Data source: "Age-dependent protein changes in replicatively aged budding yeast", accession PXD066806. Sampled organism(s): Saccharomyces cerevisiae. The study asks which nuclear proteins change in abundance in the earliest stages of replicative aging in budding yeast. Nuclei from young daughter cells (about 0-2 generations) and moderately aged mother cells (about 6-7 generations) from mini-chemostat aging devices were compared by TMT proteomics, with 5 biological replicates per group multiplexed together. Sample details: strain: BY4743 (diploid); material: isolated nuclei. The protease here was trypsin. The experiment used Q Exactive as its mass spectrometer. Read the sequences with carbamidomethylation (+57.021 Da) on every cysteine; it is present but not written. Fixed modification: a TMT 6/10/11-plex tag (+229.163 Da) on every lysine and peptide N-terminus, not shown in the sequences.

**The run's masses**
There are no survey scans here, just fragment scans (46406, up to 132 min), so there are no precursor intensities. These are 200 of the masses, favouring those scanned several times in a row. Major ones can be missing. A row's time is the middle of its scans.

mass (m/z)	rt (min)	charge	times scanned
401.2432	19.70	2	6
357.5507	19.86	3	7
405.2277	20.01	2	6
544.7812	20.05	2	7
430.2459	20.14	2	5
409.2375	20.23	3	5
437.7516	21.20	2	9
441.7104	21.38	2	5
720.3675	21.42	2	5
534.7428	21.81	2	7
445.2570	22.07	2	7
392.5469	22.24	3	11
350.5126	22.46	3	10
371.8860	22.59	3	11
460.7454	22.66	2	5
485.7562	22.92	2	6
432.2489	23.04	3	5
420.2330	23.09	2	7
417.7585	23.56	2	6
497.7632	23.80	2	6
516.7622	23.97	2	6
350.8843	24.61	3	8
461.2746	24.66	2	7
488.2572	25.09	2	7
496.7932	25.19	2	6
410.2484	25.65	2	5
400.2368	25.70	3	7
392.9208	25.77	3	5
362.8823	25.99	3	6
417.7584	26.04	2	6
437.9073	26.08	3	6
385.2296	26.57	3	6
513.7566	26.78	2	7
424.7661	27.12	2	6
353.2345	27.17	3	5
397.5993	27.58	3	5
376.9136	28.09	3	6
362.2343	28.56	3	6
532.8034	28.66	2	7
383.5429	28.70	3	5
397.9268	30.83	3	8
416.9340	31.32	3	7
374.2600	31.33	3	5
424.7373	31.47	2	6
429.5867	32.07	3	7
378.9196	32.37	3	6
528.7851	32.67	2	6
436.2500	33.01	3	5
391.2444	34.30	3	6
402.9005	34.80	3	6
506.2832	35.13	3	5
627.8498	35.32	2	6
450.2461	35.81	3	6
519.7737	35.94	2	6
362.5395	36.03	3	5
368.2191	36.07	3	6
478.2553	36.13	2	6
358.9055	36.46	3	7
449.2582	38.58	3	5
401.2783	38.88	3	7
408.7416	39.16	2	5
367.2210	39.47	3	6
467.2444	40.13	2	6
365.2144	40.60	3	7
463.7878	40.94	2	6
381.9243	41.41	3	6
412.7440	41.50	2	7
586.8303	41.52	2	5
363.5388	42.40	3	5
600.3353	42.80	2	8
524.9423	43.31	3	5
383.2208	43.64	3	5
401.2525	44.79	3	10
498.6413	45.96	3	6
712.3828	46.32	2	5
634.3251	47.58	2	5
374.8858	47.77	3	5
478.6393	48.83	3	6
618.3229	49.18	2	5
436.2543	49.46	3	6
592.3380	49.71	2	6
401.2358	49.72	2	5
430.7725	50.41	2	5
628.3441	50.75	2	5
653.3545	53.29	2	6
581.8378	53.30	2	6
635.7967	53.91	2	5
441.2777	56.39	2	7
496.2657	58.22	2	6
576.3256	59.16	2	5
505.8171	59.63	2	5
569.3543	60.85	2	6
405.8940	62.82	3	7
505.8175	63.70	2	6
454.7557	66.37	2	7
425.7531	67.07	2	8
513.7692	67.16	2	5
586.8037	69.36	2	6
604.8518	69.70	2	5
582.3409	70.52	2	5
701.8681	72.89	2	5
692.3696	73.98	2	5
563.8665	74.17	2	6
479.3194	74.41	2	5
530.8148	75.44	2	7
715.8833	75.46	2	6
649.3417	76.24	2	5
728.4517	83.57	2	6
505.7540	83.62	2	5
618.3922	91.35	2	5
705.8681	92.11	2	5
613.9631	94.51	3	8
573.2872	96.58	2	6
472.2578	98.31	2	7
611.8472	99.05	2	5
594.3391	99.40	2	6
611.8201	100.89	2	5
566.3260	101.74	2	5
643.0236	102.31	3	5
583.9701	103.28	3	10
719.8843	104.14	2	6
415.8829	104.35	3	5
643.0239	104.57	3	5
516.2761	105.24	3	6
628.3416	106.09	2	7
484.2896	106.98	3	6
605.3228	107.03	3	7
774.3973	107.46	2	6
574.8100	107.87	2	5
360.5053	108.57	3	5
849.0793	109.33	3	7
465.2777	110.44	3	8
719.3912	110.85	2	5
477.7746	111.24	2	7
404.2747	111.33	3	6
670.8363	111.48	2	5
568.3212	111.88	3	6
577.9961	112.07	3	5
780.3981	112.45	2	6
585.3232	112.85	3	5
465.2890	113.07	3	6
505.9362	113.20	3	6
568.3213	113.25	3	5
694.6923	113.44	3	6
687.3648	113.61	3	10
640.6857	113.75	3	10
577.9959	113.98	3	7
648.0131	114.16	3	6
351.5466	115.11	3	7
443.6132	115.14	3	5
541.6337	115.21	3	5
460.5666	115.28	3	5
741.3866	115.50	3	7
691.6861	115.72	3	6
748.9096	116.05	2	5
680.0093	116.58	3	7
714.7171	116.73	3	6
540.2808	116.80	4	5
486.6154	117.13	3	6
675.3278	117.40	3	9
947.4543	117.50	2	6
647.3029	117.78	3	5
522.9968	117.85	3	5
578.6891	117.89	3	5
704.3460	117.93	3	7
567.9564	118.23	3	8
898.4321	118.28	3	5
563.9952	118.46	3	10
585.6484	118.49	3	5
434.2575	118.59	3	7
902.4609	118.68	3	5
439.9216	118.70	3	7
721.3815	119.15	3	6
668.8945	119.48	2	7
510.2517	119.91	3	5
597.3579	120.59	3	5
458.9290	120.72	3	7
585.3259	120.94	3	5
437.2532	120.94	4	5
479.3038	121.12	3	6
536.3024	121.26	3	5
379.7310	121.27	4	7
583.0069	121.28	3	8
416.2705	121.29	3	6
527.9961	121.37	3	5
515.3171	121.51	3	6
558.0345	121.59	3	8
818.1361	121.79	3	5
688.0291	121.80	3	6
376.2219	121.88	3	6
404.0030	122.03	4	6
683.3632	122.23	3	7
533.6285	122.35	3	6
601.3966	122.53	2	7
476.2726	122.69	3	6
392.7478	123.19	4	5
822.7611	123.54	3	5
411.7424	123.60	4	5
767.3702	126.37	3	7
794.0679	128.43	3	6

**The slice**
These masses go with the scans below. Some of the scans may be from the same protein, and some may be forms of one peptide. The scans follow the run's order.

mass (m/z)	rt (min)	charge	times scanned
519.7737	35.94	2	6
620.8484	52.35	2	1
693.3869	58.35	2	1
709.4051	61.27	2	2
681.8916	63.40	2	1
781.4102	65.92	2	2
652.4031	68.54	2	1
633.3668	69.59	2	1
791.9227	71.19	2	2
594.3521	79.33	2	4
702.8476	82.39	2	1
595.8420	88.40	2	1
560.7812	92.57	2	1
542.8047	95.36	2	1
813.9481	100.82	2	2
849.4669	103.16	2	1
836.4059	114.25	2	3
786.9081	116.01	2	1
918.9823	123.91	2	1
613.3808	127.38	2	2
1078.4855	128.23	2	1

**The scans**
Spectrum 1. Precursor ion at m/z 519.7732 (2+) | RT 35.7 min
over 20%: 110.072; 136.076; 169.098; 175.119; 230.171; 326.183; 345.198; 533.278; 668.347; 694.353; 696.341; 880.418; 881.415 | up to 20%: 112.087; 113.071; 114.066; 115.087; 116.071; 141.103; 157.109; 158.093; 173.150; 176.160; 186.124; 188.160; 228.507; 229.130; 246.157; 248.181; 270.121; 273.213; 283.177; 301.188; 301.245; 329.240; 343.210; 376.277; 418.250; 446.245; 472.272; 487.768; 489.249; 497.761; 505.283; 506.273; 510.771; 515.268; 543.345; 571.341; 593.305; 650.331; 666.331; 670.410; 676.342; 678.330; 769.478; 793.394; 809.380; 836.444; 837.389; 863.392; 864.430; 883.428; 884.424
Potential peptides:
1. DTSYPAR, probability 99%
Peaks accounted for: 175.12 y1+, 696.34 b4+, 694.35 y6+, 533.28 b3+, 326.18 y3-NH3+, 668.35 a4+, 136.08 immonium Y, 230.17 intact tag, 345.20 b1+, 169.10 internal PA, 158.09 y1-NH3+, 515.27 b3-H2O+, 446.25 b2+, 343.21 y3+, 505.28 a3+, 678.33 b4-H2O+, 489.25 y4-NH3+, 112.09 immonium R-NH3, 141.10 internal PA-CO, 229.13 y2-NH3+, 793.39 b5+, 864.43 b6+, 506.27 y4+, 593.31 y5+, 418.25 a2+, 510.77 parent-H2O++, 157.11 y1-H2O+, 676.34 y6-H2O+, 246.16 y2+

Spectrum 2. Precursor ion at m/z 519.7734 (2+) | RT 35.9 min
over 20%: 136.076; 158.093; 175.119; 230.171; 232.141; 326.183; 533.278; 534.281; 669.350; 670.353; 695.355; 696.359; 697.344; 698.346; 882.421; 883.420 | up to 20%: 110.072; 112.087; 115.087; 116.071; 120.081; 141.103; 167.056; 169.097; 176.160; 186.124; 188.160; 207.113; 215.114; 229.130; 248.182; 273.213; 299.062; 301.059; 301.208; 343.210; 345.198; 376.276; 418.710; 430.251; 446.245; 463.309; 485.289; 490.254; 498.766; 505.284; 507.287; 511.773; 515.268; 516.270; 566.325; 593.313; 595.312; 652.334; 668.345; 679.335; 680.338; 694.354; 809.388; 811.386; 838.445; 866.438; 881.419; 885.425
Same precursor as scan 1 and at about the same time. The peaks in common include scan 1's b1+, b2+, b3+, y1+, y3+ and y6+.
Potential peptides:
1. DTSYPAR, probability 95%
Peaks accounted for: 175.12 y1+, 136.08 immonium Y, 230.17 intact tag, 326.18 y3-NH3+, 533.28 b3+, 158.09 y1-NH3+, 345.20 b1+, 112.09 immonium R-NH3, 694.35 y6+, 343.21 y3+, 446.25 b2+, 229.13 y2-NH3+, 505.28 a3+, 515.27 b3-H2O+

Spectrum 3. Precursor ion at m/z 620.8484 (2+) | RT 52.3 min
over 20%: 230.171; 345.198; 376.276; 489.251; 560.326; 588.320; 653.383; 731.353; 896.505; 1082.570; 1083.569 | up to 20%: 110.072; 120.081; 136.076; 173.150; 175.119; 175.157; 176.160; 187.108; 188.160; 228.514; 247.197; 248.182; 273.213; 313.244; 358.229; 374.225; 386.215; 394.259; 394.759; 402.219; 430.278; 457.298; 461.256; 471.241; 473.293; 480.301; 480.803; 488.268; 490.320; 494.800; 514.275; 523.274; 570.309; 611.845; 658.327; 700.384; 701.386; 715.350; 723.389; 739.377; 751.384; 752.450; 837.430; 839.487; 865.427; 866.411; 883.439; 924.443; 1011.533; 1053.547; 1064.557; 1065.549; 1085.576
Potential peptides:
1. DGSVYNK, probability 99%
Peaks accounted for: 230.17 intact tag, 489.25 b3+, 588.32 b4+, 653.38 y3+, 345.20 b1+, 376.28 y1+, 896.51 y6+, 560.33 a4+, 751.38 b5+, 490.32 y2+, 865.43 b6+, 461.26 a3+, 402.22 b2+, 723.39 a5+, 752.45 y4+, 136.08 immonium Y, 374.23 a2+, 611.85 parent-H2O++, 839.49 y5+, 570.31 b4-H2O+, 471.24 b3-H2O+, 837.43 a6+, 473.29 y2-NH3+

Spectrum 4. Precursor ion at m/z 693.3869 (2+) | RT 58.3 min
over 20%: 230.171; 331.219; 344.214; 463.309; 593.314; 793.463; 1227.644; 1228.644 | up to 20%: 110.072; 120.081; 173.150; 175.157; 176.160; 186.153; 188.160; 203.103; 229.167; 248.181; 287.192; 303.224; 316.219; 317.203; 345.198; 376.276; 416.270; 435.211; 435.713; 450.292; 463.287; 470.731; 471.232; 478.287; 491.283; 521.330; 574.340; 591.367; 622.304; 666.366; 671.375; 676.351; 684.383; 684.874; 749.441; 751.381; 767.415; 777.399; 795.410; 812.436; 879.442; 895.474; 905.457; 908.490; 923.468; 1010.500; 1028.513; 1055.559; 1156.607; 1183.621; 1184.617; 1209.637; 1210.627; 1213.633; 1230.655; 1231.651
Potential peptides:
1. TFDTTQSK, probability 99%
Peaks accounted for: 230.17 intact tag, 593.31 b3+, 793.46 y5+, 331.22 b1+, 463.31 y2+, 1055.56 y7+, 376.28 y1+, 303.22 a1+, 591.37 y3+, 795.41 b5+, 908.49 y6+, 923.47 b6+, 676.35 b4-H2O+, 478.29 b2+, 684.38 parent-H2O++, 895.47 a6+, 1010.50 b7+, 574.34 y3-NH3+, 767.42 a5+, 450.29 a2+, 905.46 b6-H2O+, 777.40 b5-H2O+, 684.87 parent-NH3++, 120.08 immonium F

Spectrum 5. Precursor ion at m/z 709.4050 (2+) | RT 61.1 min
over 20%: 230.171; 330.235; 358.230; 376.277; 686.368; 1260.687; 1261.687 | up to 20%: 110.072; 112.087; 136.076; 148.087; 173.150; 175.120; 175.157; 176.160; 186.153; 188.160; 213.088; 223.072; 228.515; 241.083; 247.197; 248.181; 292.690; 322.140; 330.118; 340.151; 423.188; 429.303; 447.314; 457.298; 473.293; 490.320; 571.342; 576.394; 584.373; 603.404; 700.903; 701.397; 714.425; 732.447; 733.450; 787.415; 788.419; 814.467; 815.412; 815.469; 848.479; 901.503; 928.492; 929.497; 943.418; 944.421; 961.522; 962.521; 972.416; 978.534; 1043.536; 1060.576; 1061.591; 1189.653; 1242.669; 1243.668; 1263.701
Potential peptides:
1. QVNDELNK, probability 99%
Peaks accounted for: 230.17 intact tag, 358.23 b1+, 376.28 y1+, 686.37 b4+, 330.24 a1+, 490.32 y2+, 457.30 b2+, 732.45 y4+, 815.41 b5+, 603.40 y3+, 961.52 y6+, 429.30 a2+, 571.34 b3+, 928.49 b6+, 1060.58 y7+, 787.42 a5+, 473.29 y2-NH3+

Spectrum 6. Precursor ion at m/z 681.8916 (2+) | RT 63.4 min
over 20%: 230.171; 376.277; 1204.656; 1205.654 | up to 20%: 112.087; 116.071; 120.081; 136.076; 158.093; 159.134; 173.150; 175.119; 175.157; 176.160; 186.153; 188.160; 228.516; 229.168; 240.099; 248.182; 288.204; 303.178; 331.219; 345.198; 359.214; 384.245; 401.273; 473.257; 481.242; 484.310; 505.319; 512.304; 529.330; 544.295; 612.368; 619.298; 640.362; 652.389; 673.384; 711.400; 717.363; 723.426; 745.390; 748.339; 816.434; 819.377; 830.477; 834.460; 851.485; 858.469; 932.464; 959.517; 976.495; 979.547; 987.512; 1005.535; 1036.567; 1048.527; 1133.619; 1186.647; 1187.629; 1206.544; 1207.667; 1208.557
Potential peptides:
1. PGQQAFEK, probability 99%
Peaks accounted for: 230.17 intact tag, 376.28 y1+, 723.43 y4+, 640.36 b4+, 512.30 b3+, 711.40 b5+, 652.39 y3+, 987.51 b7+, 505.32 y2+, 858.47 b6+, 384.25 b2+, 673.38 parent-NH3++, 484.31 a3+, 851.49 y5+, 1036.57 y7+, 612.37 a4+, 830.48 a6+, 979.55 y6+, 959.52 a7+, 120.08 immonium F, 834.46 y5-NH3+

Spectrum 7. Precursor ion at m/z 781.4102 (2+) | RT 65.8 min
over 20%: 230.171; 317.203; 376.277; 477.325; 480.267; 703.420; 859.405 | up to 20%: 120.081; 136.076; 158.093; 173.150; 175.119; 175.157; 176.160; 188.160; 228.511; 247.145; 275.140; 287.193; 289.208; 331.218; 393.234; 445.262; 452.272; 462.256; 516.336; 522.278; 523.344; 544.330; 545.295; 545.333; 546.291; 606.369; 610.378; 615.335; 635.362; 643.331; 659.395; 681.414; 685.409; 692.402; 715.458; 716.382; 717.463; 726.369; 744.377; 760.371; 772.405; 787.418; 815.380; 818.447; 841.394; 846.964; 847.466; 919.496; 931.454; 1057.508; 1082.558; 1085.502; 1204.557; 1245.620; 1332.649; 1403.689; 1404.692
Potential peptides:
1. SYYTDPETK, probability 99%
Peaks accounted for: 703.42 y4+, 230.17 intact tag, 859.41 b5+, 317.20 b1+, 376.28 y1+, 480.27 b2+, 477.33 y2+, 643.33 b3+, 452.27 a2+, 136.08 immonium Y, 615.34 a3+, 744.38 b4+, 289.21 a1+, 818.45 y5+, 685.41 y4-H2O+, 841.39 b5-H2O+, 1085.50 b7+, 919.50 y6+, 1082.56 y7+, 606.37 y3+, 772.41 parent-H2O++, 462.26 b2-H2O+, 1245.62 y8+, 1057.51 a7+, 716.38 a4+, 726.37 b4-H2O+

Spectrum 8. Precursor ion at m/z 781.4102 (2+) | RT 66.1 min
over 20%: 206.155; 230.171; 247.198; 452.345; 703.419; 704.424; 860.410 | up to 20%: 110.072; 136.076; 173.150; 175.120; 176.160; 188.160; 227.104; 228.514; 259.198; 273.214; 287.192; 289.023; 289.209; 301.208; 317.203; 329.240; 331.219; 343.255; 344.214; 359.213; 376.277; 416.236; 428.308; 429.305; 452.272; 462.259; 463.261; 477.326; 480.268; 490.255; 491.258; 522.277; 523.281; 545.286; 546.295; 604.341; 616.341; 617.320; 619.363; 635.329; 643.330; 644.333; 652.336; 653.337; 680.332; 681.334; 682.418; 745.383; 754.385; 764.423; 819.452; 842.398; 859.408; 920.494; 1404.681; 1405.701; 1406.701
Same precursor as scan 7 and at about the same time. The peaks in common include that scan's b1+, b2+, b3+, b5+, y1+, y2+ and y4+.
Potential peptides:
1. SYYTDPETK, probability 99%
Peaks accounted for: 230.17 intact tag, 703.42 y4+, 376.28 y1+, 317.20 b1+, 859.41 b5+, 477.33 y2+, 480.27 b2+, 136.08 immonium Y, 452.27 a2+, 289.21 a1+, 643.33 b3+, 462.26 b2-H2O+

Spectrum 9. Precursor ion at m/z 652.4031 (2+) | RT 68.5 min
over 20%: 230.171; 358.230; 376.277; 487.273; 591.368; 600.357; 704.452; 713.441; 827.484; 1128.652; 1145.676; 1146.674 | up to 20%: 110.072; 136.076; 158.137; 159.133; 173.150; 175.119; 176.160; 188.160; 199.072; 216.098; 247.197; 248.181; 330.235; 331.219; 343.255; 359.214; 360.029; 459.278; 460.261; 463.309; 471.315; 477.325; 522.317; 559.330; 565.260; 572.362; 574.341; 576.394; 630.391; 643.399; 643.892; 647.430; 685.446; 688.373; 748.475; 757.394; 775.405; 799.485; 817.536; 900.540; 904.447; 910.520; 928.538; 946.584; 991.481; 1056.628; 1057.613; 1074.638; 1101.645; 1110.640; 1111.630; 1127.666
Potential peptides:
1. QELLNTK, probability 99%
Peaks accounted for: 230.17 intact tag, 487.27 b2+, 600.36 b3+, 376.28 y1+, 591.37 y3+, 358.23 b1+, 713.44 b4+, 704.45 y4+, 827.48 b5+, 477.33 y2+, 946.58 y6+, 817.54 y5+, 330.24 a1+, 643.89 parent-NH3++, 459.28 a2+, 572.36 a3+, 685.45 a4+, 928.54 b6+, 643.40 parent-H2O++, 574.34 y3-NH3+, 799.49 a5+, 900.54 a6+, 910.52 b6-H2O+, 216.10 internal NT

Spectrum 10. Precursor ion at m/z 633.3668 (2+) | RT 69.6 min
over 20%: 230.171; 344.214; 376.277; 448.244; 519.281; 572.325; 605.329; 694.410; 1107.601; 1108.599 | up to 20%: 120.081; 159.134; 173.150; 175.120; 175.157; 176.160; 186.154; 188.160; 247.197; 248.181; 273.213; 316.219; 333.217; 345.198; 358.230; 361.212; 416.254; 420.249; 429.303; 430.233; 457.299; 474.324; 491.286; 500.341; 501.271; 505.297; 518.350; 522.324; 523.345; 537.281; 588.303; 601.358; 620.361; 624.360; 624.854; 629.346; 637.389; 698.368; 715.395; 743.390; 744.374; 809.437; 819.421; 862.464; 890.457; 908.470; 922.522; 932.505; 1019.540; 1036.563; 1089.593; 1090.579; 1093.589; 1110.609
Potential peptides:
1. NIDGNFK, probability 99%
Peaks accounted for: 230.17 intact tag, 344.21 b1+, 572.33 b3+, 694.41 y4+, 376.28 y1+, 743.39 b5+, 809.44 y5+, 523.35 y2+, 429.30 a2+, 316.22 a1+, 457.30 b2+, 922.52 y6+, 624.85 parent-NH3++, 862.46 a6+, 629.35 b4+, 890.46 b6+, 715.40 a5+, 637.39 y3+, 624.36 parent-H2O++, 120.08 immonium F, 620.36 y3-NH3+

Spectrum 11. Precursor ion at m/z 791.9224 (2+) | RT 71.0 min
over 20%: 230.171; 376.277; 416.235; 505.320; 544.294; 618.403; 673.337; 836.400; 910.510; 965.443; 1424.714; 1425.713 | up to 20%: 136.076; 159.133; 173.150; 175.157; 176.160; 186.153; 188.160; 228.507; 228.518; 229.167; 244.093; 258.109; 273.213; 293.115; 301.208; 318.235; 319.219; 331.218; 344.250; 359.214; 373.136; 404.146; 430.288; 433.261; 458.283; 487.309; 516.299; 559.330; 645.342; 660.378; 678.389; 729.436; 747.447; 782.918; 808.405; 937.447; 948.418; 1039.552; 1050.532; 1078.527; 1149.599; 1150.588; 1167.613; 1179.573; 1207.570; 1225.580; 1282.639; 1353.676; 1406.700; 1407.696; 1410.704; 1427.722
Potential peptides:
1. ADQEYEIEK, probability 99%
Peaks accounted for: 230.17 intact tag, 416.24 b2+, 965.44 b6+, 376.28 y1+, 673.34 b4+, 505.32 y2+, 618.40 y3+, 544.29 b3+, 836.40 b5+, 910.51 y5+, 301.21 b1+, 1078.53 b7+, 1207.57 b8+, 747.45 y4+, 645.34 a4+, 937.45 a6+, 273.21 a1+, 1167.61 y7+, 1039.55 y6+, 516.30 a3+, 808.41 a5+, 1150.59 y7-NH3+, 1282.64 y8+, 782.92 parent-H2O++, 373.14 internal DQE, 1050.53 a7+, 293.12 internal EY, 136.08 immonium Y, 258.11 internal QE, 244.09 internal DQ, 487.31 y2-H2O+, 1179.57 a8+, 729.44 y4-H2O+, 1149.60 y7-H2O+, 948.42 b6-NH3+

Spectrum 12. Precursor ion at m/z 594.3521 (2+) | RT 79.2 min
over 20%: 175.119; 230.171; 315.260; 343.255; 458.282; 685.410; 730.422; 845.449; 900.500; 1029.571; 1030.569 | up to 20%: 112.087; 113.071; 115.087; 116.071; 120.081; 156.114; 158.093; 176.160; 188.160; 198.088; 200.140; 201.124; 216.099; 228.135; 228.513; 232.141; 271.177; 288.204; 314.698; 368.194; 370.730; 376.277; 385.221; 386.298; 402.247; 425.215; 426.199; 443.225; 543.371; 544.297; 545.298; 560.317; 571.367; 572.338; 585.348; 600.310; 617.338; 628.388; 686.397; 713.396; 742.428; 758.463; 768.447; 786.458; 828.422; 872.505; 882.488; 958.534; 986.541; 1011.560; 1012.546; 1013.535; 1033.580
Potential peptides:
1. IDLGGTNLR, probability 99%
Peaks accounted for: 730.42 y7+, 230.17 intact tag, 458.28 b2+, 175.12 y1+, 900.50 b7+, 845.45 y8+, 685.41 b5+, 315.26 a1+, 343.26 b1+, 628.39 b4+, 786.46 b6+, 158.09 y1-NH3+, 617.34 y6+, 571.37 b3+, 758.46 a6+, 271.18 y2-NH3+, 112.09 immonium R-NH3, 385.22 y3-NH3+, 872.51 a7+, 288.20 y2+, 768.45 b6-H2O+, 882.49 b7-H2O+, 200.14 internal NL-CO, 828.42 y8-NH3+, 228.14 internal NL, 216.10 internal TN, 585.35 parent-H2O++, 713.40 y7-NH3+, 560.32 y5+, 198.09 internal TN-H2O, 543.37 a3+, 402.25 y3+, 600.31 y6-NH3+

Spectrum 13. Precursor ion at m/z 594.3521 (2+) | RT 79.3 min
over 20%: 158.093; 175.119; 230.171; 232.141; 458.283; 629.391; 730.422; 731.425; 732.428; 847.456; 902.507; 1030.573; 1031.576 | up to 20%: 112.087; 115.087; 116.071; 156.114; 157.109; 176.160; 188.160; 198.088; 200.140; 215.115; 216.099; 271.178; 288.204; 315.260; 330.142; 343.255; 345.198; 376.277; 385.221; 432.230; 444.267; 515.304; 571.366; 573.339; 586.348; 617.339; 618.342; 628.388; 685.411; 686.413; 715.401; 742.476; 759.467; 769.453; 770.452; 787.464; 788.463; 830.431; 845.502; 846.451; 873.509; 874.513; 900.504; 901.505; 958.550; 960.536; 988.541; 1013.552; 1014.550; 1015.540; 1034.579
Same precursor as scan 12 and at about the same time. Recurring here: that scan's b3+, b4+, b5+, b7+, y1+, y2+, y6+ and y7+.
Potential peptides:
1. IDLGGTNLR, probability 99%
Peaks accounted for: 230.17 intact tag, 175.12 y1+, 458.28 b2+, 158.09 y1-NH3+, 730.42 y7+, 628.39 b4+, 315.26 a1+, 343.26 b1+, 571.37 b3+, 112.09 immonium R-NH3, 685.41 b5+, 271.18 y2-NH3+, 288.20 y2+, 198.09 internal GGT-H2O, 385.22 y3-NH3+, 900.50 b7+, 330.14 internal GGTN, 157.11 y1-H2O+, 617.34 y6+, 216.10 internal GGT

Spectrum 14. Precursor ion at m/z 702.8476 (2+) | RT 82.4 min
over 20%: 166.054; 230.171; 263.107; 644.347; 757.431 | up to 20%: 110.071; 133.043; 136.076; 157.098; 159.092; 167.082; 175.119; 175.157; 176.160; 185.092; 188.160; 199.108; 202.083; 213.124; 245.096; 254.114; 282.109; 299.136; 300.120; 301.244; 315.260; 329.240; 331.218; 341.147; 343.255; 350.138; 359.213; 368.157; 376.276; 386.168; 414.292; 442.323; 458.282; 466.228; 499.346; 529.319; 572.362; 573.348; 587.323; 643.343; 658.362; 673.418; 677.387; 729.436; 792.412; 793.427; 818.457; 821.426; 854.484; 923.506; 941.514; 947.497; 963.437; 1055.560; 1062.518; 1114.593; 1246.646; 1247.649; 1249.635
Potential peptides:
1. LADDIPSNSPM[+15.9949], probability 99%
Peaks accounted for: 644.35 b4+, 263.11 y2+, 230.17 intact tag, 757.43 b5+, 166.05 y1+, 199.11 y2-CH4SO+, 343.26 b1+, 529.32 b3+, 315.26 a1+, 729.44 a5+, 414.29 b2+, 185.09 internal PS, 1055.56 b8+, 350.14 y3+, 157.10 internal PS-CO, 299.14 internal PSN, 941.51 b7+, 167.08 internal PS-H2O, 854.48 b6+, 923.51 b7-H2O+, 386.17 internal PSNS, 245.10 y2-H2O+, 202.08 internal SN

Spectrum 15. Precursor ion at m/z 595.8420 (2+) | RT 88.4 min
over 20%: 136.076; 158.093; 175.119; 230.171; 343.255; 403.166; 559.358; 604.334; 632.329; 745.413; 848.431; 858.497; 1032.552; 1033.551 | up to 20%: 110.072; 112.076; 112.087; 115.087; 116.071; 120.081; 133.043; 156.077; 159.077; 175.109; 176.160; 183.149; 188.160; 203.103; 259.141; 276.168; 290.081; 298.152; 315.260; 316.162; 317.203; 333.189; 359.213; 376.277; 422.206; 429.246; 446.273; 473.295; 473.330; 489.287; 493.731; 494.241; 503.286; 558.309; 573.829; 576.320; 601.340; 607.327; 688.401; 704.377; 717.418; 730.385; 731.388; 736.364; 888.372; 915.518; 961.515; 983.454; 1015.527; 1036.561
Potential peptides:
1. LCELIGTR, probability 99%
Peaks accounted for: 230.17 intact tag, 632.33 b3+, 745.41 b4+, 175.12 y1+, 848.43 y7+, 403.17 internal CEL, 559.36 y5+, 158.09 y1-NH3+, 858.50 b5+, 343.26 b1+, 604.33 a3+, 290.08 internal CE, 717.42 a4+, 315.26 a1+, 503.29 b2+, 276.17 y2+, 316.16 y3-NH3+, 915.52 b6+, 688.40 y6+, 112.09 immonium R-NH3, 333.19 y3+, 133.04 immonium C(cam), 259.14 y2-NH3+, 446.27 y4+, 159.08 internal GT, 429.25 y4-NH3+

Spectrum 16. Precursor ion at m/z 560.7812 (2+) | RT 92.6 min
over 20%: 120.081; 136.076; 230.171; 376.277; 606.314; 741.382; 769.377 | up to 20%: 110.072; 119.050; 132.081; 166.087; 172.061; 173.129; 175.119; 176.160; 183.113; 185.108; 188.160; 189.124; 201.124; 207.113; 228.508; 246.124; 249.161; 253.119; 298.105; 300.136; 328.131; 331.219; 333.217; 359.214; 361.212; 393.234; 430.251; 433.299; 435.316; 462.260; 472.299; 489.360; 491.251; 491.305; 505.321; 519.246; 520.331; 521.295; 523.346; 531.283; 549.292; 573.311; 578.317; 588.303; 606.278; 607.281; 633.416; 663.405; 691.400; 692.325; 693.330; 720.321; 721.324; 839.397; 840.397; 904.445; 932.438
Potential peptides:
1. MTSGYYLG, probability 98%
Peaks accounted for: 136.08 immonium Y, 606.31 b4+, 741.38 a5+, 769.38 b5+, 230.17 intact tag, 189.12 y2+, 578.32 a4+, 361.21 b1+, 904.45 a6+, 549.29 b3+, 462.26 b2+, 932.44 b6+, 588.30 b4-H2O+, 333.22 a1+, 521.30 a3+, 531.28 b3-H2O+

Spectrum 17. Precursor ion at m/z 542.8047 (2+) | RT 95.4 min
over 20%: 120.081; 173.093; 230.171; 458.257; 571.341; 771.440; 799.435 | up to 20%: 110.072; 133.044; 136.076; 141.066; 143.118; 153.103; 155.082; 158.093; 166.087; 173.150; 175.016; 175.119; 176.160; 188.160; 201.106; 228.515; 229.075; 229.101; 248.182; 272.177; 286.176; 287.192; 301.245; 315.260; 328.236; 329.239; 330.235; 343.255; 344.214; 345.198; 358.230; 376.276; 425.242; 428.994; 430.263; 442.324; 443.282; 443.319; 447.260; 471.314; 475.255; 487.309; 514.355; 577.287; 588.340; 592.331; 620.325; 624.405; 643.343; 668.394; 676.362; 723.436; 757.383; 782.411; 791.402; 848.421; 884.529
Potential peptides:
1. GGNIPMIPG, probability 99%
Peaks accounted for: 173.09 y2+, 571.34 b4+, 458.26 b3+, 799.44 b6+, 230.17 intact tag, 771.44 a6+, 668.39 b5+, 430.26 a3+, 344.21 b2+, 229.10 internal PM, 201.11 internal PM-CO, 287.19 b1+, 782.41 b6-NH3+, 155.08 y2-H2O+, 286.18 y3+

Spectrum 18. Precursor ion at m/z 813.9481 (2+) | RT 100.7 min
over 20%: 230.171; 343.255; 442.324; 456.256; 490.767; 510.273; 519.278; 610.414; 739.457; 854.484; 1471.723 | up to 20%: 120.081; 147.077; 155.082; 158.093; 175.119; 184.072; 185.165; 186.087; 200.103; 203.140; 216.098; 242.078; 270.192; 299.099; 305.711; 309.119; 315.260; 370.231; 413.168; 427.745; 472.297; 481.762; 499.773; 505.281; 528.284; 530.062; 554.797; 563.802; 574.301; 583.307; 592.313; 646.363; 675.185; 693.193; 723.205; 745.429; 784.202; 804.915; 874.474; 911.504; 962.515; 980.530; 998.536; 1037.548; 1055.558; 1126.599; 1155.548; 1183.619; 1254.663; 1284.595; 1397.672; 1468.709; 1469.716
Potential peptides:
1. IVPAEDGSGAGAAVIA, probability 99%
Peaks accounted for: 442.32 b2+, 230.17 intact tag, 610.41 b4+, 739.46 b5+, 343.26 b1+, 854.48 b6+, 911.50 b7+, 1055.56 b9+, 315.26 a1+, 413.17 internal PAED, 998.54 b8+, 1183.62 b11+, 203.14 y2+, 980.53 b8-H2O+, 1037.55 b9-H2O+, 200.10 internal AGA, 1126.60 b10+, 186.09 internal GAG, 1254.66 b12+, 216.10 internal SGA

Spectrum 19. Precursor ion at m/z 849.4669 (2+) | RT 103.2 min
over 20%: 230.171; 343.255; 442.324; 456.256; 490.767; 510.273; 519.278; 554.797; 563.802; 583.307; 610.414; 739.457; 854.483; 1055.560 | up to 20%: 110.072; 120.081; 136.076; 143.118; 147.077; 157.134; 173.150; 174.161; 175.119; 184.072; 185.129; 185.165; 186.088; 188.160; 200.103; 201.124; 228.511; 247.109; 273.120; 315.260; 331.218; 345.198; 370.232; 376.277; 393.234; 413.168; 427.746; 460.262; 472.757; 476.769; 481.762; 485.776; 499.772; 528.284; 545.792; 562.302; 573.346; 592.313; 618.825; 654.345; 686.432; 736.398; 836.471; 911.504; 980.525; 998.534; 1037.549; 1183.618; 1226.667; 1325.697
Against scan 18, this peptide measures about 71.04 Da heavier. The peaks in common include scan 18's b2+, b4+, b5+, b6+, b7+, b8+, b9+ and b11+. Shifted by that mass: scan 18's b12+ to 1325.70 (b13+ here).
Potential peptides:
1. IVPAEDGSGAGAAVIAA, probability 99%
Peaks accounted for: 442.32 b2+, 230.17 intact tag, 610.41 b4+, 739.46 b5+, 854.48 b6+, 343.26 b1+, 1055.56 b9+, 911.50 b7+, 1037.55 b9-H2O+, 1325.70 b13+, 980.53 b8-H2O+, 200.10 internal AGA, 315.26 a1+, 1183.62 b11+, 413.17 internal PAED, 998.53 b8+, 186.09 internal GAG, 273.12 internal GSGA, 836.47 b6-H2O+

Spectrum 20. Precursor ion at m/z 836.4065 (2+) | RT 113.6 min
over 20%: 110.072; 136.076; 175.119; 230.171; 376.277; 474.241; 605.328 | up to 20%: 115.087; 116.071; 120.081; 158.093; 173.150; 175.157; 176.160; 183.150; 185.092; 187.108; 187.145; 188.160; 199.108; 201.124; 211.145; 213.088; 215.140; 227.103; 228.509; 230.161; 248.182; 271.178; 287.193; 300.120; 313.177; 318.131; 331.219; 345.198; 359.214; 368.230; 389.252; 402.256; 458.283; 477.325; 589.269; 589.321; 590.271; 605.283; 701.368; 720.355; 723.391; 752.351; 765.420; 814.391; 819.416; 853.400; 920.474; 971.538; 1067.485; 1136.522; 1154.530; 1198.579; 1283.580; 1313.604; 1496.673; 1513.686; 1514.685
Potential peptides:
1. EDMFTVDSETLR, probability 99%
Peaks accounted for: 230.17 intact tag, 605.33 y5+, 175.12 y1+, 474.24 b2+, 120.08 immonium F, 853.40 b5+, 359.21 b1+, 752.35 b4+, 331.22 a1+, 1198.58 y10+, 605.28 b3+, 1154.53 b8+, 389.25 y3+, 158.09 y1-NH3+, 300.12 internal SET-H2O, 920.47 y8+, 271.18 y2-NH3+, 1283.58 b9+, 1313.60 y11+, 318.13 internal SET, 720.36 y6+, 1136.52 b8-H2O+, 819.42 y7+

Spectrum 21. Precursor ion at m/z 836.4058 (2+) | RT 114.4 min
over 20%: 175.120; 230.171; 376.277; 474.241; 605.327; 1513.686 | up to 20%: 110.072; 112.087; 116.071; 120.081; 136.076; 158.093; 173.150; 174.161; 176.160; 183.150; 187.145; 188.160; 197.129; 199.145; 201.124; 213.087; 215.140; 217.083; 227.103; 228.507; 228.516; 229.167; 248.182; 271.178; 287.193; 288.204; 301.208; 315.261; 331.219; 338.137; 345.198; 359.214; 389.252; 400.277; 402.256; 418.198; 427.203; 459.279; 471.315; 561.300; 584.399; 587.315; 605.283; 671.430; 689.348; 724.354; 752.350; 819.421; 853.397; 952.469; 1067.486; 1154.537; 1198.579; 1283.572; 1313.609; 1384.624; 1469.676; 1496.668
Same precursor as scan 20. The peaks in common include that scan's b8+, b9+, y1+, y3+, y5+, y7+, y10+ and y11+.
Potential peptides:
1. EDMFTVDSETLR, probability 99%
Peaks accounted for: 230.17 intact tag, 605.33 y5+, 175.12 y1+, 474.24 b2+, 359.21 b1+, 1067.49 b7+, 1198.58 y10+, 853.40 b5+, 120.08 immonium F, 752.35 b4+, 331.22 a1+, 605.28 b3+, 389.25 y3+, 158.09 y1-NH3+, 1313.61 y11+, 215.14 internal TL, 187.15 internal TL-CO, 271.18 y2-NH3+, 1154.54 b8+, 1283.57 b9+, 952.47 b6+, 819.42 y7+, 288.20 y2+, 724.35 a4+, 587.32 y5-H2O+, 197.13 internal TL-H2O, 217.08 internal SE, 1384.62 b10+, 201.12 internal TV, 112.09 immonium R-NH3

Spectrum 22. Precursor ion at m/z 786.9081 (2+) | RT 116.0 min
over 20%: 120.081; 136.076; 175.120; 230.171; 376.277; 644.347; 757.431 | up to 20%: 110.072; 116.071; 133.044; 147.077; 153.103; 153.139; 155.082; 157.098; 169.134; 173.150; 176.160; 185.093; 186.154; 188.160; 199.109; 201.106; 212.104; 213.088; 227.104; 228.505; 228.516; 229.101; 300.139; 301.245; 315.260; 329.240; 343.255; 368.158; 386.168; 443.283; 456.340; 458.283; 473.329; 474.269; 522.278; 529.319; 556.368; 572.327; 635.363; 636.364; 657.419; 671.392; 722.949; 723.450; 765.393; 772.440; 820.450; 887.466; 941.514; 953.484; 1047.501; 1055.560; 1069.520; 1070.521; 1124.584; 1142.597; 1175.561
Against scan 14, the neutral mass is about 168.12 Da heavier. Recurring here: scan 14's b1+, b3+, b4+, b5+, b7+ and b8+.
Potential peptides:
1. LADDIPSNSPMAI, probability 99%
Peaks accounted for: 230.17 intact tag, 644.35 b4+, 757.43 b5+, 343.26 b1+, 300.14 internal PMA, 315.26 a1+, 1124.58 b9-H2O+, 529.32 b3+, 1055.56 b8+, 1142.60 b9+, 386.17 internal PSNS, 941.51 b7+

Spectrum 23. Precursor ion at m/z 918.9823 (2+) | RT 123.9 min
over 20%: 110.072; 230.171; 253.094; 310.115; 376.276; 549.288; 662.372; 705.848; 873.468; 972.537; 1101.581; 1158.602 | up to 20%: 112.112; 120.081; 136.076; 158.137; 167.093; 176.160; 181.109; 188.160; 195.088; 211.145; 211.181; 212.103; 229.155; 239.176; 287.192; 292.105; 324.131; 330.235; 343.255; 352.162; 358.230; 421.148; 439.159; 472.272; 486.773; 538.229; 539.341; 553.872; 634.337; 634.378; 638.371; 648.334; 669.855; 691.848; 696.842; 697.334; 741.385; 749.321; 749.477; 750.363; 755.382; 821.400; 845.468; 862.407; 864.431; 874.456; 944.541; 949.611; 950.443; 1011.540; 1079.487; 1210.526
Potential peptides:
1. GFDIPNVEGHDVVPL, probability 99%
Peaks accounted for: 705.85 b11++, 549.29 b3+, 662.37 b4+, 230.17 intact tag, 110.07 immonium H, 873.47 b6+, 1158.60 b9+, 310.12 internal GHD, 1101.58 b8+, 972.54 b7+, 253.09 internal HD, 439.16 internal EGHD, 229.16 y2+, 212.10 internal PN, 648.33 b10++, 696.84 b11-H2O++, 167.09 internal GH-CO, 195.09 internal GH, 944.54 a7+, 634.38 a4+, 287.19 b1+, 697.33 b11-NH3++, 120.08 immonium F, 755.38 b12++, 324.13 internal EGH, 845.47 a6+, 352.16 internal HDV, 211.15 y2-H2O+

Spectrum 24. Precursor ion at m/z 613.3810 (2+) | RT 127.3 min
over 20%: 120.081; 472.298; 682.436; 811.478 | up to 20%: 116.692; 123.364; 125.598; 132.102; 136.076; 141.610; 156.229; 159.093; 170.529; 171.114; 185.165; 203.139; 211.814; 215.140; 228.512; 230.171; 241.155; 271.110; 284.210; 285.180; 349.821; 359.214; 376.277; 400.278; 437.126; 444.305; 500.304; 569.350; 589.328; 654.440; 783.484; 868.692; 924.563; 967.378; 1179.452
Potential peptides:
1. ELPIEIVAL, probability 99%
Peaks accounted for: 811.48 b5+, 682.44 b4+, 472.30 b2+, 230.17 intact tag, 359.21 b1+, 783.48 a5+, 924.56 b6+, 132.10 y1+, 654.44 a4+, 444.31 a2+, 569.35 b3+, 203.14 y2+, 171.11 internal VA

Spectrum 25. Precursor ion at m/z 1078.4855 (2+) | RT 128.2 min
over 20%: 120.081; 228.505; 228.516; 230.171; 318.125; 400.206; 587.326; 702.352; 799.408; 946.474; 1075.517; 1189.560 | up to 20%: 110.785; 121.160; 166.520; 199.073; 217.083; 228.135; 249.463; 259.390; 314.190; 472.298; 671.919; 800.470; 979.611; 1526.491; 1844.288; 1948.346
Potential peptides:
1. IEDDPFENLEDTDDIF, probability 90%
Peaks accounted for: 702.35 b4+, 946.47 b6+, 799.41 b5+, 1189.56 b8+, 230.17 intact tag, 587.33 b3+, 120.08 immonium F, 1075.52 b7+, 199.07 internal DT-H2O, 472.30 b2+, 228.14 internal NL, 217.08 internal DT

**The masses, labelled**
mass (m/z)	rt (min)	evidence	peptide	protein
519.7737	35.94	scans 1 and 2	DTSYPAR	HXK1 (or a close relative)
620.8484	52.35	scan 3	DGSVYNK	HXK1
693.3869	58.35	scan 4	TFDTTQSK	HXK1 (or a close relative)
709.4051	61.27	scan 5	QVNDELNK	VMA4
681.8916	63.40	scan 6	PGQQAFEK	HXK1
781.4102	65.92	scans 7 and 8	SYYTDPETK	HXK1 (or a close relative)
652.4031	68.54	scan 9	QELLNTK	HXK1
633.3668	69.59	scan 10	NIDGNFK	VMA4
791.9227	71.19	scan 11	ADQEYEIEK	VMA4
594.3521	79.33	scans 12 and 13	IDLGGTNLR	HXK1 (or a close relative)
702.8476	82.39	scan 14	LADDIPSNSPM[+15.9949]	HXK1
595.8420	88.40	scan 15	LCELIGTR	HXK1
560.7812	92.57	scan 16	MTSGYYLG	HXK1
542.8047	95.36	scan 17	GGNIPMIPG	HXK1 (or a close relative)
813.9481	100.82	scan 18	IVPAEDGSGAGAAVIA	HXK1 (or a close relative)
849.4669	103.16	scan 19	IVPAEDGSGAGAAVIAA	HXK1 (or a close relative)
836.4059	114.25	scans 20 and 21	EDMFTVDSETLR	HXK1
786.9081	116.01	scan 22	LADDIPSNSPMAI	HXK1
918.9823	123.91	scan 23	GFDIPNVEGHDVVPL	HXK1
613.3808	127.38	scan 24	ELPIEIVAL	HXK1
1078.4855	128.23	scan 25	IEDDPFENLEDTDDIF	HXK1

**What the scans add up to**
- Scans 1, 2, 3, 4, 6, 7, 8, 9, 12, 13, 14, 15, 16, 17, 18, 19, 20, 21, 22, 23, 24 and 25: 18 peptides of Hexokinase-1 (HXK1, P04806). These scans cover residues 31-42, 60-68, 85-93, 104-111, 142-148, 177-191, 200-208, 219-227, 254-266, 296-311, 343-365, 384-391, 417-423 and 452-468 of its 485 residues. 7 of the peptides could also come from a close relative.
- Scans 5, 10 and 11: 3 peptides of V-type proton ATPase subunit E (VMA4, P22203). These scans cover residues 12-19, 39-47 and 57-63 of its 233 residues.